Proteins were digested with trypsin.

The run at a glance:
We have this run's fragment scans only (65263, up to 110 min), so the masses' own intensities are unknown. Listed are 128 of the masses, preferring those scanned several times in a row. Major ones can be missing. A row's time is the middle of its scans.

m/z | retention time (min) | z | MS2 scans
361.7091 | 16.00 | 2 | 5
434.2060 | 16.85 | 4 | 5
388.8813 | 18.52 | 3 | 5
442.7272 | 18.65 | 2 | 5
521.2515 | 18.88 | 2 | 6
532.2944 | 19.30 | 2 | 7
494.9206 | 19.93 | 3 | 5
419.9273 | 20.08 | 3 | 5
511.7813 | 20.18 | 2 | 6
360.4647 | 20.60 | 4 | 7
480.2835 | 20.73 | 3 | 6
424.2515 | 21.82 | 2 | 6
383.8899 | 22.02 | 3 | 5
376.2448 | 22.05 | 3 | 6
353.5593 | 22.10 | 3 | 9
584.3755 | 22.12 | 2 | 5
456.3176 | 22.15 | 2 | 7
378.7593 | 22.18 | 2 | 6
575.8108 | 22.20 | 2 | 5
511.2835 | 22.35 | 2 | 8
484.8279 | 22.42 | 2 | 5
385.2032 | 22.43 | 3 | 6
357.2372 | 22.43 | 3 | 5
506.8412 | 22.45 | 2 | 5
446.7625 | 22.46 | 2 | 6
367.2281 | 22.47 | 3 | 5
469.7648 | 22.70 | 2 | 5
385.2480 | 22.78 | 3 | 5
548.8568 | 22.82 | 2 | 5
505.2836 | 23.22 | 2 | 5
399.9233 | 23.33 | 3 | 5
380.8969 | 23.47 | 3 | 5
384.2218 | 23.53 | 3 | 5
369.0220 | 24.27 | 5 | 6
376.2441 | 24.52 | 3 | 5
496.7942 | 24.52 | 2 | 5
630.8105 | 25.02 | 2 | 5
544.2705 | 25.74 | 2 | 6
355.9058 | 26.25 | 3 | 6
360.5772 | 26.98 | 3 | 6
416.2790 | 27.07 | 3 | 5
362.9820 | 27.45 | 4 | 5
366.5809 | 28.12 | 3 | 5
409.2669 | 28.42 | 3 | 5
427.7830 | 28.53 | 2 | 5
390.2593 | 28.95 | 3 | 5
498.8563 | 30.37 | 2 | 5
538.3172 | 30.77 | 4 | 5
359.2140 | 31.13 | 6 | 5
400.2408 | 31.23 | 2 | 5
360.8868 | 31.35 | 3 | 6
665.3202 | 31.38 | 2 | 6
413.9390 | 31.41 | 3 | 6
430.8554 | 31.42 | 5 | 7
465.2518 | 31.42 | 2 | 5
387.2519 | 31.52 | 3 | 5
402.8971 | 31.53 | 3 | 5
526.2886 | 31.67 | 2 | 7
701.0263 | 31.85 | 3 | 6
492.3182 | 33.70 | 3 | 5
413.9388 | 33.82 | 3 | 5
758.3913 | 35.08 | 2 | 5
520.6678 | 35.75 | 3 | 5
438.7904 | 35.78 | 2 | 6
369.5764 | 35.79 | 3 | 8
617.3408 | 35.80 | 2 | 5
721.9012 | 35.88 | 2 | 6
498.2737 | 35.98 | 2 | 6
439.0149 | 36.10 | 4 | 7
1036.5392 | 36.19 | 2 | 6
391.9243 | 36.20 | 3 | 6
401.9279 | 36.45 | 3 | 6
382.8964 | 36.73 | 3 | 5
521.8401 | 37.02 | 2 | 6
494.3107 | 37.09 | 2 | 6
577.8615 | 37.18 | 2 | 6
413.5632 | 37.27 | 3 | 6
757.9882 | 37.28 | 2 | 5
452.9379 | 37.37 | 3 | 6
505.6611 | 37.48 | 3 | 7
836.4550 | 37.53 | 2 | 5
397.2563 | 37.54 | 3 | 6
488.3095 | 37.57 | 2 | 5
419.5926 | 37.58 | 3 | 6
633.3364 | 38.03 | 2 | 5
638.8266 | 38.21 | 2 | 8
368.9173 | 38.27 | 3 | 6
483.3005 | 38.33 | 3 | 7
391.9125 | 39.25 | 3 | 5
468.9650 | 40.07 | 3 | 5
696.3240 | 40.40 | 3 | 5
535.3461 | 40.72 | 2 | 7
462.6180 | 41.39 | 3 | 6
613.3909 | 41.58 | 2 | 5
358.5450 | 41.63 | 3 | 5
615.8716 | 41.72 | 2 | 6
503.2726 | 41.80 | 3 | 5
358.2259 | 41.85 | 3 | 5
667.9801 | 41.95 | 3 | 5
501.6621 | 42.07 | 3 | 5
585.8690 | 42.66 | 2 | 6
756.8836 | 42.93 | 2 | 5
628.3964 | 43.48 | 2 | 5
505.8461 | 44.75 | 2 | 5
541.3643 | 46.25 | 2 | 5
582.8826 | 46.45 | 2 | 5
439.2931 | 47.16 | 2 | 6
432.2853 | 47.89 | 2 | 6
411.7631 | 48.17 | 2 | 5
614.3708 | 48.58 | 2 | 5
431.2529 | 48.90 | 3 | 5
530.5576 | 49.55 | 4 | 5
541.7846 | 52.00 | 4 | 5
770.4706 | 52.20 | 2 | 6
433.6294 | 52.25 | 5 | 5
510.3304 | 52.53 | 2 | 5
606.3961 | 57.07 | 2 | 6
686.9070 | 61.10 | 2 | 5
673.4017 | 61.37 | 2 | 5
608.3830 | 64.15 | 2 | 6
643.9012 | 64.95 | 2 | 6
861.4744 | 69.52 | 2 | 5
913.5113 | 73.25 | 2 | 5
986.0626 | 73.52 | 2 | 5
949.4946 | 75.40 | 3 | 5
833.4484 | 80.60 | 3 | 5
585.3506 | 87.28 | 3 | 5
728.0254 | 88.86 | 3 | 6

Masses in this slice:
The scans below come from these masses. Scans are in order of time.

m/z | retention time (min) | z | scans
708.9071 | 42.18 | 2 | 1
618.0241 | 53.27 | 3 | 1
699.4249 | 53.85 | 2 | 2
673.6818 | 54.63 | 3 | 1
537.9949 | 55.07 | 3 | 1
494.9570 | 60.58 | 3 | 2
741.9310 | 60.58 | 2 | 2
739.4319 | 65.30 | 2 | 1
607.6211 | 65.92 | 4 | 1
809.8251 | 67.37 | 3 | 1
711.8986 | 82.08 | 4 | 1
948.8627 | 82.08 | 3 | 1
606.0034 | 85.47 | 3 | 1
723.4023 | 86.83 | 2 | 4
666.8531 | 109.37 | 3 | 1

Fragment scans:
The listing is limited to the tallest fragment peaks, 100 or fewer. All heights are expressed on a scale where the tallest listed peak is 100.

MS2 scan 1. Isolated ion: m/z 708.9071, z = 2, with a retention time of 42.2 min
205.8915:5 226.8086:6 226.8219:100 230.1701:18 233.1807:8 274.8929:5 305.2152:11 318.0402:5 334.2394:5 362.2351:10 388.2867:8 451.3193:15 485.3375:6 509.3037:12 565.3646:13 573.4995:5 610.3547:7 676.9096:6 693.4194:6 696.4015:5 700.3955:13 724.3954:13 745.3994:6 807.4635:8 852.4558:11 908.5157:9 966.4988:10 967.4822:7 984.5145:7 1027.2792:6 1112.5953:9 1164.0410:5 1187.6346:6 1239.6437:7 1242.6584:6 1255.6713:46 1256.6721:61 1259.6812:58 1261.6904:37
Matched peaks: [(451.3193, "y1"), (565.3646, "y2"), (693.4194, "y3"), (807.4635, "y4"), (908.5157, "y5"), (362.2351, "b1"), (509.3037, "b2"), (610.3547, "b3"), (724.3954, "b4"), (852.4558, "b5"), (966.4988, "b6"), (334.2394, "a1"), (696.4015, "a4"), (700.3955, "prec-NH3 2+"), (305.2152, "intact tag")]
Suggested sequence: [TMTpro]-GFTNQNK[TMTpro] [very strong]

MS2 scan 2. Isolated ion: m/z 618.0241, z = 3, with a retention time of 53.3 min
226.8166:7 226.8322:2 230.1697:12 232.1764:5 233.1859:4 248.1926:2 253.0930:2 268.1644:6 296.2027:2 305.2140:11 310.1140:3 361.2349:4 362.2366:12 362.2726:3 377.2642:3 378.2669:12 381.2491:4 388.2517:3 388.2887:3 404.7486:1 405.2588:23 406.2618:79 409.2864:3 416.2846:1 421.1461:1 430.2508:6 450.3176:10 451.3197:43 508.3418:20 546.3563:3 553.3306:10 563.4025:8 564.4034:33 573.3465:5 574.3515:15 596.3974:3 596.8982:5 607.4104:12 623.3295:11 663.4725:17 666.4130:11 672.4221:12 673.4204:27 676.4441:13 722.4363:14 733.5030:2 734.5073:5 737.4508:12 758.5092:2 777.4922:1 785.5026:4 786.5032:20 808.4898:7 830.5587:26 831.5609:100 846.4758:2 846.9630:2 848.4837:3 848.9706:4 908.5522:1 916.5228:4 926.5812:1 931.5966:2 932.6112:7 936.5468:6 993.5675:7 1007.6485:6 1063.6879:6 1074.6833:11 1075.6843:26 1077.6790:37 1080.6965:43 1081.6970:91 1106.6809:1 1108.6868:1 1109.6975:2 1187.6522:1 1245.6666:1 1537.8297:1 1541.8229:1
Matched peaks: [(451.3197, "y1"), (508.3418, "y2"), (607.4104, "y3"), (722.4363, "y4"), (430.2508, "y5 2+"), (916.5228, "y6"), (406.2618, "b1"), (553.3306, "b2"), (666.4130, "b3"), (737.4508, "b4"), (808.4898, "b5"), (936.5468, "b6"), (993.5675, "b7"), (623.3295, "b9 2+"), (378.2669, "a1"), (908.5522, "a6"), (310.1140, "int(GHD)"), (305.2140, "intact tag")]
Suggested sequence: [TMTpro]-TFIAAQGHDVGK[TMTpro] [very strong]

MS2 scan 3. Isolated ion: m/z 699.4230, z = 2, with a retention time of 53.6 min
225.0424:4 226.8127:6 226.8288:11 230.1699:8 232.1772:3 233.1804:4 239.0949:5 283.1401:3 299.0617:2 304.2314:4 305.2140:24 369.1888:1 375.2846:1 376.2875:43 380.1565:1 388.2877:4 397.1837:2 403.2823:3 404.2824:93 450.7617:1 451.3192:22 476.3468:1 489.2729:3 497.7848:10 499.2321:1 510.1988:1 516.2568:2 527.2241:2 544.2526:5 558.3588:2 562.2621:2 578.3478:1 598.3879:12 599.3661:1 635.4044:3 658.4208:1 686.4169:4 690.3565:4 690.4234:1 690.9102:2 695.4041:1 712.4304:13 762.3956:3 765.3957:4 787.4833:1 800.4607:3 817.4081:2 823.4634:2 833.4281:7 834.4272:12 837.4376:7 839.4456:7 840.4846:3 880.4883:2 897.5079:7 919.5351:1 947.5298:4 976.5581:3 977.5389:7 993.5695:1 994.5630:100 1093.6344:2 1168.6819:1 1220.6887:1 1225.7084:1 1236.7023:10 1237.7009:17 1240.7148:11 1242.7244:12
Matched peaks: [(451.3192, "y1"), (598.3879, "y2"), (712.4304, "y3"), (840.4846, "y4"), (897.5079, "y5"), (994.5630, "y6"), (497.7848, "y6 2+"), (404.2824, "b1"), (558.3588, "b3"), (686.4169, "b4"), (800.4607, "b5"), (947.5298, "b6"), (695.4041, "y3-NH3"), (823.4634, "y4-NH3"), (880.4883, "y5-NH3"), (977.5389, "y6-NH3"), (489.2729, "y6-NH3 2+"), (376.2875, "a1"), (658.4208, "a4"), (919.5351, "a6"), (690.4234, "prec-H2O 2+"), (690.9102, "prec-NH3 2+"), (283.1401, "int(PGQ)"), (397.1837, "int(PGQN)"), (544.2526, "int(PGQNF)"), (305.2140, "intact tag")]
Suggested sequence: [TMTpro]-VPGQNFK[TMTpro] [very strong]

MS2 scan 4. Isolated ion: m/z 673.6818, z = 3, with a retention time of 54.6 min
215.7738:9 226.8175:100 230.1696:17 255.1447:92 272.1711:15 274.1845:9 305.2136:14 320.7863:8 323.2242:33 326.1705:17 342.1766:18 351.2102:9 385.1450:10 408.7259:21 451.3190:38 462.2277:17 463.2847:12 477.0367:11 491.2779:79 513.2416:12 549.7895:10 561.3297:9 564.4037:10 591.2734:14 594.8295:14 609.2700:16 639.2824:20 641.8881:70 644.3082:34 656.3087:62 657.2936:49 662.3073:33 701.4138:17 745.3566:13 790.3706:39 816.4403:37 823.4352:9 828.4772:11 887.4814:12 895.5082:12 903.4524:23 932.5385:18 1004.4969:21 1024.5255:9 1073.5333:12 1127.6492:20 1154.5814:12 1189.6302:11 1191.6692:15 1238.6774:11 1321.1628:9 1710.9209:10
Matched peaks: [(462.2277, "y4"), (591.2734, "y5"), (662.3073, "y6"), (790.3706, "y7"), (903.4524, "y8"), (1004.4969, "y9"), (491.2779, "b2"), (701.4138, "b4"), (816.4403, "b5"), (887.4814, "b6"), (463.2847, "a2"), (326.1705, "int(PID)"), (305.2136, "intact tag")]
Suggested sequence: [TMTpro]-GEPIDAQTLQAEESAR [very strong]

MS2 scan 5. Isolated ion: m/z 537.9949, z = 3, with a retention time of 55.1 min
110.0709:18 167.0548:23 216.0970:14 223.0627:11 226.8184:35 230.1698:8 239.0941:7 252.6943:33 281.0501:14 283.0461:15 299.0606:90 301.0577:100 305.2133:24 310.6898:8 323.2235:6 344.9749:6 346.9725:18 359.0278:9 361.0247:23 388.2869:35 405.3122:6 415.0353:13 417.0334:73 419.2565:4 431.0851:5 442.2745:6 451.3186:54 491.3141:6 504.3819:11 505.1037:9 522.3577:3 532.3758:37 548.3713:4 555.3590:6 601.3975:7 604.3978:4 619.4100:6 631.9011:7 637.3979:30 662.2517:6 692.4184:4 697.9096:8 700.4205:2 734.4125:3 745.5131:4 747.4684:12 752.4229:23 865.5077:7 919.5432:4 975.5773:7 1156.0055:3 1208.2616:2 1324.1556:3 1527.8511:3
Matched peaks: [(451.3186, "y1"), (637.3979, "y2"), (752.4229, "y3"), (865.5077, "y4"), (532.3758, "b2"), (619.4100, "b3"), (747.4684, "b4"), (975.5773, "b6"), (310.6898, "y2-NH3 2+"), (734.4125, "y3-H2O"), (601.3975, "b3-H2O"), (405.3122, "a1"), (504.3819, "a2"), (305.2133, "intact tag")]
Suggested sequence: K[TMTpro]VSQLDWK[TMTpro] [strong]

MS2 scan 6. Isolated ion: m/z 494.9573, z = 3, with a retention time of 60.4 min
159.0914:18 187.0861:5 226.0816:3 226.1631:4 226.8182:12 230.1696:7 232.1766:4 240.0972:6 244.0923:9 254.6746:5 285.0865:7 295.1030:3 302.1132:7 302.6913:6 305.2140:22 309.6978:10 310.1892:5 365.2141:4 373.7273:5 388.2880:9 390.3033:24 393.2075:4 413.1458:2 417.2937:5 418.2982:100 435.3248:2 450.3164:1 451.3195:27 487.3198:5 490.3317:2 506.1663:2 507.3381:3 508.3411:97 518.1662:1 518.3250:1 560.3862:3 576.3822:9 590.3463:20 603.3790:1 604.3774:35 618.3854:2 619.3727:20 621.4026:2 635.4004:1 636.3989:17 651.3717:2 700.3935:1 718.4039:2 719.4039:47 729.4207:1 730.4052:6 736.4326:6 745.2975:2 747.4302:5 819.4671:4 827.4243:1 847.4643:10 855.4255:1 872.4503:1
Matched peaks: [(451.3195, "y1"), (226.1631, "y1 2+"), (508.3411, "y2"), (254.6746, "y2 2+"), (636.3989, "y3"), (418.2982, "b1"), (604.3774, "b2"), (719.4039, "b3"), (847.4643, "b4"), (490.3317, "y2-H2O"), (618.3854, "y3-H2O"), (619.3727, "y3-NH3"), (310.1892, "y3-NH3 2+"), (747.4302, "y4-NH3"), (390.3033, "a1"), (576.3822, "a2"), (819.4671, "a4"), (244.0923, "int(DQ)"), (302.1132, "int(WD)"), (159.0914, "immonium W"), (305.2140, "intact tag")]
Suggested sequence: [TMTpro]-LWDQQGK[TMTpro] [moderate]; else [TMTpro]-IWDQQGK[TMTpro] [very weak]

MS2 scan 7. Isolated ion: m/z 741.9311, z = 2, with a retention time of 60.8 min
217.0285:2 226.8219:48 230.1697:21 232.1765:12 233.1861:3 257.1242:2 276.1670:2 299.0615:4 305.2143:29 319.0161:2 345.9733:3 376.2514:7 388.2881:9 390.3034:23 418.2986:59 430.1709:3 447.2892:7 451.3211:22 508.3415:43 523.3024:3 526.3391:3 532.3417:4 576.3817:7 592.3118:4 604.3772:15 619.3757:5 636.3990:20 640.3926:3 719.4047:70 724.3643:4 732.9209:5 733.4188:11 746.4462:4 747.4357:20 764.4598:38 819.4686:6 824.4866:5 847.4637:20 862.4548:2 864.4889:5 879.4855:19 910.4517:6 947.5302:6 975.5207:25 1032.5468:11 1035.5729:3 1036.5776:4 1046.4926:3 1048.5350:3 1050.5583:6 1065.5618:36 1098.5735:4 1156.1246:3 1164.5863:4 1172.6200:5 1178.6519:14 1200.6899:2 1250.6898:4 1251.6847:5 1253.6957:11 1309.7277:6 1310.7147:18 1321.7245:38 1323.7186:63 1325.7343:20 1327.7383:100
Matched peaks: [(451.3211, "y1"), (508.3415, "y2"), (636.3990, "y3"), (764.4598, "y4"), (879.4855, "y5"), (1065.5618, "y6"), (418.2986, "b1"), (604.3772, "b2"), (719.4047, "b3"), (847.4637, "b4"), (975.5207, "b5"), (1032.5468, "b6"), (619.3757, "y3-NH3"), (746.4462, "y4-H2O"), (747.4357, "y4-NH3"), (862.4548, "y5-NH3"), (1048.5350, "y6-NH3"), (390.3034, "a1"), (576.3817, "a2"), (819.4686, "a4"), (947.5302, "a5"), (732.9209, "prec-H2O 2+"), (733.4188, "prec-NH3 2+"), (257.1242, "int(QQ)"), (430.1709, "int(WDQ)"), (305.2143, "intact tag")]
Suggested sequence: [TMTpro]-LWDQQGK[TMTpro] [moderate]; else [TMTpro]-IWDQQGK[TMTpro] [very weak]

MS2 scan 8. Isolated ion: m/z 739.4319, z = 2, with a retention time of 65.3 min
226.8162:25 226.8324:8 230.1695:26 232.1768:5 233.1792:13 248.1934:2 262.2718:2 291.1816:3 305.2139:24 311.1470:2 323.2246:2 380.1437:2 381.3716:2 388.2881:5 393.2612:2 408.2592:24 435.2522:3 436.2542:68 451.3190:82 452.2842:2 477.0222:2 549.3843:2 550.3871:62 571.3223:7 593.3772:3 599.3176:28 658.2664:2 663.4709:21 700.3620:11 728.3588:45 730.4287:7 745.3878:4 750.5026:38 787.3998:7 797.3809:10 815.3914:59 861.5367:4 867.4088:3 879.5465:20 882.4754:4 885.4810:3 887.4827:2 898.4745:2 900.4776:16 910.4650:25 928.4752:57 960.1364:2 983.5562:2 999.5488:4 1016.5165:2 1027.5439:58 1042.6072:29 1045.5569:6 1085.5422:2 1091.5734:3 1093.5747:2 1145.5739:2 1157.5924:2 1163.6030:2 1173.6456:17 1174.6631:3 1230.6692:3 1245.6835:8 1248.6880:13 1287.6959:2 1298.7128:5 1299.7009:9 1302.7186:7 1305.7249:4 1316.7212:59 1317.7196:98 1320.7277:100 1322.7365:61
Matched peaks: [(451.3190, "y1"), (550.3871, "y2"), (663.4709, "y3"), (750.5026, "y4"), (879.5465, "y5"), (1042.6072, "y6"), (436.2542, "b1"), (599.3176, "b2"), (728.3588, "b3"), (815.3914, "b4"), (928.4752, "b5"), (1027.5439, "b6"), (861.5367, "y5-H2O"), (797.3809, "b4-H2O"), (910.4650, "b5-H2O"), (408.2592, "a1"), (571.3223, "a2"), (700.3620, "a3"), (787.3998, "a4"), (900.4776, "a5"), (999.5488, "a6"), (730.4287, "prec-H2O 2+"), (380.1437, "int(YES)"), (305.2139, "intact tag")]
Suggested sequence: [TMTpro]-MYESIVK[TMTpro] [very strong]

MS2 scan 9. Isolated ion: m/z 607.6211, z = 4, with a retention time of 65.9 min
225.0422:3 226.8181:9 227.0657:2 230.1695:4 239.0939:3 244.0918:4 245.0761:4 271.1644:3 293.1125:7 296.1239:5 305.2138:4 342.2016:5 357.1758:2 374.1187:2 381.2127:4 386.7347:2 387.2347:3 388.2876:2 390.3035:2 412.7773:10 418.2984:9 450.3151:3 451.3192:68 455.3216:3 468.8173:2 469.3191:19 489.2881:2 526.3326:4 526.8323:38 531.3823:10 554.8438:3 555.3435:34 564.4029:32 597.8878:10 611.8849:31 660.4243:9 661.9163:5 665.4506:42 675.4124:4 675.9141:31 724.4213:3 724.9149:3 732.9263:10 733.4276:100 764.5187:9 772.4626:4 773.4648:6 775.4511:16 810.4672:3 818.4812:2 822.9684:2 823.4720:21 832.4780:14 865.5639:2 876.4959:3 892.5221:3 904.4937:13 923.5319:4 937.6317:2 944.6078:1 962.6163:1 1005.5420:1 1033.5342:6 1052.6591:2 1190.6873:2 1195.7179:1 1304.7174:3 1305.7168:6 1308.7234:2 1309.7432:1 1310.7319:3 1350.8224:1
Matched peaks: [(451.3192, "y1"), (564.4029, "y2"), (665.4506, "y3"), (764.5187, "y4"), (865.5639, "y5"), (962.6163, "y6"), (412.7773, "b2 2+"), (937.6317, "b3"), (469.3191, "b3 2+"), (1052.6591, "b4"), (526.8323, "b4 2+"), (555.3435, "b5 2+"), (611.8849, "b6 2+"), (1350.8224, "b7"), (675.9141, "b7 2+"), (733.4276, "b8 2+"), (832.4780, "b10 2+"), (944.6078, "y6-H2O"), (724.4213, "b8-H2O 2+"), (724.9149, "b8-NH3 2+"), (823.4720, "b10-H2O 2+"), (923.5319, "b12-H2O 2+"), (244.0918, "int(QD)"), (357.1758, "int(LQD)"), (305.2138, "intact tag")]
Suggested sequence: [TMTpro]-SK[TMTpro]IN[Deamidated]GLQDPTVTLK[TMTpro] [very strong]

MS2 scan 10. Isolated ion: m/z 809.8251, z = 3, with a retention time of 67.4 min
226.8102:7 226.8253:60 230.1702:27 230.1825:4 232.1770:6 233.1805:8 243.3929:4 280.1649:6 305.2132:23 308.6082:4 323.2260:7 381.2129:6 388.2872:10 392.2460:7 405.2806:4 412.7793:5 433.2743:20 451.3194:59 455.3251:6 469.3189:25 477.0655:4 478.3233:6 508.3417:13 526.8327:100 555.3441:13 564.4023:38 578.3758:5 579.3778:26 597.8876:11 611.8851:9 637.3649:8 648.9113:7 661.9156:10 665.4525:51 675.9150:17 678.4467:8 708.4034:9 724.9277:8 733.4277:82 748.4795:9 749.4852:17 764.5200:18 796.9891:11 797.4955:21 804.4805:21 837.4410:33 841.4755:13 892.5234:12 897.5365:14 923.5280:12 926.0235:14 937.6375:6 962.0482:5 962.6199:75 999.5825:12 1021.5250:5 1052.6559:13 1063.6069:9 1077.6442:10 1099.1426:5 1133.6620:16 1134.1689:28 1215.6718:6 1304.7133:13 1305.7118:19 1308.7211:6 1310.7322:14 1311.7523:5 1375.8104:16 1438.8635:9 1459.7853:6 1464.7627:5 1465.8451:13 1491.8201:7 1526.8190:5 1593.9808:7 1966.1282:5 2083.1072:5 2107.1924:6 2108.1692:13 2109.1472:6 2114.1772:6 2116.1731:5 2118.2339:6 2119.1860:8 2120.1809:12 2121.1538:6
The same neutral mass as scan 9, at another charge. Shared peaks include scan 9's b6 2+, b7 2+, b8 2+, y1, y2, y3, y4 and y6.
Matched peaks: [(451.3194, "y1"), (564.4023, "y2"), (665.4525, "y3"), (764.5200, "y4"), (962.6199, "y6"), (1077.6442, "y7"), (1375.8104, "y10"), (392.2460, "b1"), (412.7793, "b2 2+"), (937.6375, "b3"), (469.3189, "b3 2+"), (1052.6559, "b4"), (526.8327, "b4 2+"), (555.3441, "b5 2+"), (611.8851, "b6 2+"), (675.9150, "b7 2+"), (1465.8451, "b8"), (733.4277, "b8 2+"), (923.5280, "b12-H2O 2+"), (305.2132, "intact tag")]
Suggested sequence: [TMTpro]-SK[TMTpro]IN[Deamidated]GLQDPTVTLK[TMTpro] [very strong]

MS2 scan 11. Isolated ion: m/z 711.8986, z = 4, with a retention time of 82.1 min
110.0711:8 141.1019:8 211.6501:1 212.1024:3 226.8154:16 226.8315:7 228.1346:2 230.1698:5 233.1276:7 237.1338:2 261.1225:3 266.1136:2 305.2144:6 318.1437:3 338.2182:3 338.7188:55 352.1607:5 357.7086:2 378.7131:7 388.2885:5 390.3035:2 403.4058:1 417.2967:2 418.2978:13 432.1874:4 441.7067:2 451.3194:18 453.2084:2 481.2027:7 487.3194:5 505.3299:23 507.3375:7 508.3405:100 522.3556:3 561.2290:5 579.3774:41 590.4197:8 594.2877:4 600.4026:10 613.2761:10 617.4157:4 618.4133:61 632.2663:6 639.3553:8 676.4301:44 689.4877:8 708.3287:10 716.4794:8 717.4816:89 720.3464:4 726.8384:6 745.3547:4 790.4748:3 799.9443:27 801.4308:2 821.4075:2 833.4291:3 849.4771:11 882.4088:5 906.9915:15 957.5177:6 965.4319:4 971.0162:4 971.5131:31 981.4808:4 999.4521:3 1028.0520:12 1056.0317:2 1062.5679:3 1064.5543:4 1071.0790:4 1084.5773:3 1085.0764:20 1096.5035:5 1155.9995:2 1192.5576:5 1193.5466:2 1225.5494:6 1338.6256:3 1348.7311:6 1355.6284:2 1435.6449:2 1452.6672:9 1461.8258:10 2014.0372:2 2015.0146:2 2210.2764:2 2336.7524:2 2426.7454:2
Matched peaks: [(451.3194, "y1"), (508.3405, "y2"), (579.3774, "y3"), (676.4301, "y4"), (338.7188, "y4 2+"), (790.4748, "y5"), (1064.5543, "y17 2+"), (418.2978, "b1"), (505.3299, "b2"), (618.4133, "b3"), (717.4816, "b4"), (1348.7311, "b10"), (1461.8258, "b11"), (799.9443, "b12 2+"), (849.4771, "b13 2+"), (906.9915, "b14 2+"), (971.5131, "b15 2+"), (1028.0520, "b16 2+"), (1085.0764, "b17 2+"), (1056.0317, "y17-NH3 2+"), (487.3194, "b2-H2O"), (600.4026, "b3-H2O"), (390.3035, "a1"), (590.4197, "a3"), (689.4877, "a4"), (212.1024, "int(NP)"), (228.1346, "int(LN)"), (233.1276, "int(PY-CO)"), (237.1338, "int(HV)"), (261.1225, "int(PY)"), (318.1437, "int(PYG)"), (352.1607, "int(HVD)"), (432.1874, "int(PYGN)"), (481.2027, "int(HVDE)"), (561.2290, "int(PYGNE)"), (632.2663, "int(PYGNEA)"), (110.0711, "immonium H"), (305.2144, "intact tag")]
Suggested sequence: [TMTpro]-LSLVPYGNEAIHVDELNPAGK[TMTpro] [very strong]

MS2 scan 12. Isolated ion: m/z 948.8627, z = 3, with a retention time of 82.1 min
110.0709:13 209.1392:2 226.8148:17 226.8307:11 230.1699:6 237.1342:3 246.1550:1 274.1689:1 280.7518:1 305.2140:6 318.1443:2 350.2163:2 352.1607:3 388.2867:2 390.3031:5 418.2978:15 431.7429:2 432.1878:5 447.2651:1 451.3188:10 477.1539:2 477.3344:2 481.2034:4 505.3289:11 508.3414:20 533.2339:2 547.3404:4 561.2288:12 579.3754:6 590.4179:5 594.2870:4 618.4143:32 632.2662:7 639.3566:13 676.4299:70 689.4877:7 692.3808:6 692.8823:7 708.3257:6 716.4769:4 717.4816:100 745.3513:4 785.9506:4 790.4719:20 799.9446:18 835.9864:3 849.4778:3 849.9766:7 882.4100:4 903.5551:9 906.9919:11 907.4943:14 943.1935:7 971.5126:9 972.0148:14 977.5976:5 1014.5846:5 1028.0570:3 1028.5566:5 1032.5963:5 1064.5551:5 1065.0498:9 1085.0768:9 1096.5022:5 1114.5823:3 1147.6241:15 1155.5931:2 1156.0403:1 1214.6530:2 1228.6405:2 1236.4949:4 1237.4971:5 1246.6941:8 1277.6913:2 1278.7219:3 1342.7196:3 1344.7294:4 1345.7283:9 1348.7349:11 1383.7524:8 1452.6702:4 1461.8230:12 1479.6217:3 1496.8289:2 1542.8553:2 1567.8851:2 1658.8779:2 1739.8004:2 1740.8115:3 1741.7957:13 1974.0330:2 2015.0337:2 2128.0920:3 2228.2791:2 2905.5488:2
The same neutral mass as scan 11, in a different charge state and at about the same time. Recurring here: scan 11's b16 2+, b17 2+, y1, y2, y3, y4, y5 and y17 2+.
Matched peaks: [(451.3188, "y1"), (508.3414, "y2"), (579.3754, "y3"), (676.4299, "y4"), (790.4719, "y5"), (903.5551, "y6"), (1032.5963, "y7"), (1147.6241, "y8"), (1246.6941, "y9"), (1383.7524, "y10"), (692.3808, "y10 2+"), (1496.8289, "y11"), (1567.8851, "y12"), (2128.0920, "y17"), (1064.5551, "y17 2+"), (418.2978, "b1"), (505.3289, "b2"), (618.4143, "b3"), (717.4816, "b4"), (977.5976, "b6"), (1277.6913, "b9"), (1348.7349, "b10"), (1461.8230, "b11"), (799.9446, "b12 2+"), (849.4778, "b13 2+"), (906.9919, "b14 2+"), (971.5126, "b15 2+"), (1028.0570, "b16 2+"), (1085.0768, "b17 2+"), (1014.5846, "y7-H2O"), (390.3031, "a1"), (477.3344, "a2"), (590.4179, "a3"), (689.4877, "a4"), (943.1935, "prec-NH3 3+"), (209.1392, "int(HV-CO)"), (237.1342, "int(HV)"), (318.1443, "int(PYG)"), (350.2163, "int(IHV)"), (352.1607, "int(HVD)"), (432.1878, "int(PYGN)"), (481.2034, "int(HVDE)"), (561.2288, "int(PYGNE)"), (632.2662, "int(PYGNEA)"), (110.0709, "immonium H"), (305.2140, "intact tag"), (692.8823, "y10 2+ iso1"), (849.9766, "b13 2+ iso1"), (907.4943, "b14 2+ iso1"), (972.0148, "b15 2+ iso1"), (1028.5566, "b16 2+ iso1"), (1065.0498, "y17 2+ iso1")]
Suggested sequence: [TMTpro]-LSLVPYGNEAIHVDELNPAGK[TMTpro] [very strong]

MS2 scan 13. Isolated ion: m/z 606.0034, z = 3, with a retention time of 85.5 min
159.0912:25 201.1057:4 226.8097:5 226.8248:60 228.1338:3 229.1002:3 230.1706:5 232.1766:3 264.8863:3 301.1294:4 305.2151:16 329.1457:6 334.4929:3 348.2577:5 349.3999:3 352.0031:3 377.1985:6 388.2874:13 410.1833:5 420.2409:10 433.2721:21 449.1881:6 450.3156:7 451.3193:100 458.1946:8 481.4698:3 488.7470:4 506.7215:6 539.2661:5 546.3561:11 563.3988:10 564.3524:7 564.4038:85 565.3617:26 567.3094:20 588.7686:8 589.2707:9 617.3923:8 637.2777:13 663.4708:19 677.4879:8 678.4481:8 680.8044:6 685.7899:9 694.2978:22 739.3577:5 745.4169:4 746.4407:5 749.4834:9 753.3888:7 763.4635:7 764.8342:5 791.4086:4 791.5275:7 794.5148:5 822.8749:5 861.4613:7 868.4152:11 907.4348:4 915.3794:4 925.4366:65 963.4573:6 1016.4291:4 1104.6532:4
Matched peaks: [(451.3193, "y1"), (564.4038, "y2"), (663.4708, "y3"), (794.5148, "y4"), (420.2409, "b1"), (567.3094, "b2"), (753.3888, "b3"), (868.4152, "b4"), (925.4366, "b5"), (907.4348, "b5-H2O"), (201.1057, "int(PM-CO)"), (229.1002, "int(PM)"), (159.0912, "immonium W"), (305.2151, "intact tag")]
Suggested sequence: [TMTpro]-DFWDGPMVIK[TMTpro] [very strong]

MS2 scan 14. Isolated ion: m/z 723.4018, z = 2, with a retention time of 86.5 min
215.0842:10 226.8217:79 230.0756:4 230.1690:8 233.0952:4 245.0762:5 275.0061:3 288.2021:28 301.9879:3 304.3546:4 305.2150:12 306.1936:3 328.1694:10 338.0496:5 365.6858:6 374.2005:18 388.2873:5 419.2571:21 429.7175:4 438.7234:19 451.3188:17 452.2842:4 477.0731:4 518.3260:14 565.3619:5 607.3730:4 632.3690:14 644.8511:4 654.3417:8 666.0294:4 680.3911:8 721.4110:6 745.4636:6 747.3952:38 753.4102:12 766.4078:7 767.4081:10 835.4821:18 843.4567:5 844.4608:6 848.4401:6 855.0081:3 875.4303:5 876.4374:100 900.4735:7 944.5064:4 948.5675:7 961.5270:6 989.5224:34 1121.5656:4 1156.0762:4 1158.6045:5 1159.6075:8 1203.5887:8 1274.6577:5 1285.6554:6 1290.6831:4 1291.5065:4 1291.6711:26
Matched peaks: [(288.2021, "y2"), (766.4078, "y6"), (452.2842, "b1"), (565.3619, "b2"), (680.3911, "b3"), (843.4567, "b4"), (1158.6045, "b7"), (305.2150, "intact tag"), (1159.6075, "b7 iso1")]
Suggested sequence: [TMTpro]-FLDYVTDLR [strong]

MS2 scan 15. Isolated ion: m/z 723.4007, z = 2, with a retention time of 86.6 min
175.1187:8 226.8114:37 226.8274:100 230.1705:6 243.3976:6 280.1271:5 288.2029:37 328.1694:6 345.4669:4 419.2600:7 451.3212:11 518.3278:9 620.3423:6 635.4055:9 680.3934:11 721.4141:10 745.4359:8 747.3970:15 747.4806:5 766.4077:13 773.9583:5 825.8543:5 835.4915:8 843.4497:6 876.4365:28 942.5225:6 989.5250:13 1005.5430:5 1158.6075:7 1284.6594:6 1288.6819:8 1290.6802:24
The same precursor as scan 14 and at about the same time. Shared peaks include that scan's b3, b4, b7, y2 and y6.
Matched peaks: [(175.1187, "y1"), (288.2029, "y2"), (766.4077, "y6"), (680.3934, "b3"), (843.4497, "b4"), (942.5225, "b5"), (1158.6075, "b7")]
Suggested sequence: [TMTpro]-FLDYVTDLR [very strong]

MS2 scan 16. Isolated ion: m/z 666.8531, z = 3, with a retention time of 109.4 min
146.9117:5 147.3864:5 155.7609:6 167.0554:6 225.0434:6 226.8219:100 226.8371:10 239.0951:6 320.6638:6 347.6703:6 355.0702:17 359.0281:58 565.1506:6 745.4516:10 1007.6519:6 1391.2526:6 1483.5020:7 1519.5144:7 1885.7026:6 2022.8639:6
Matched peaks: nothing assigned
Suggested sequence: no reliable match

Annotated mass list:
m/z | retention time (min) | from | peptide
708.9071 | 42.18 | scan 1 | [TMTpro]-GFTNQNK[TMTpro]
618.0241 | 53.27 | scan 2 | [TMTpro]-TFIAAQGHDVGK[TMTpro]
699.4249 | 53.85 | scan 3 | [TMTpro]-VPGQNFK[TMTpro]
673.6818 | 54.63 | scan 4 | [TMTpro]-GEPIDAQTLQAEESAR
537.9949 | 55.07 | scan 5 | K[TMTpro]VSQLDWK[TMTpro]
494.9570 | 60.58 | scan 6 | [TMTpro]-LWDQQGK[TMTpro] (I or L uncertain)
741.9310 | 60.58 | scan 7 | [TMTpro]-LWDQQGK[TMTpro] (I or L uncertain)
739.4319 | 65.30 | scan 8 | [TMTpro]-MYESIVK[TMTpro]
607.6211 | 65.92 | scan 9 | [TMTpro]-SK[TMTpro]IN[Deamidated]GLQDPTVTLK[TMTpro]
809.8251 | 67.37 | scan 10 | [TMTpro]-SK[TMTpro]IN[Deamidated]GLQDPTVTLK[TMTpro]
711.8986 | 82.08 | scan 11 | [TMTpro]-LSLVPYGNEAIHVDELNPAGK[TMTpro]
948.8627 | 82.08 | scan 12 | [TMTpro]-LSLVPYGNEAIHVDELNPAGK[TMTpro]
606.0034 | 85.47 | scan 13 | [TMTpro]-DFWDGPMVIK[TMTpro]
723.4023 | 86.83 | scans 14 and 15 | [TMTpro]-FLDYVTDLR
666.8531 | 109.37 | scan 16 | unknown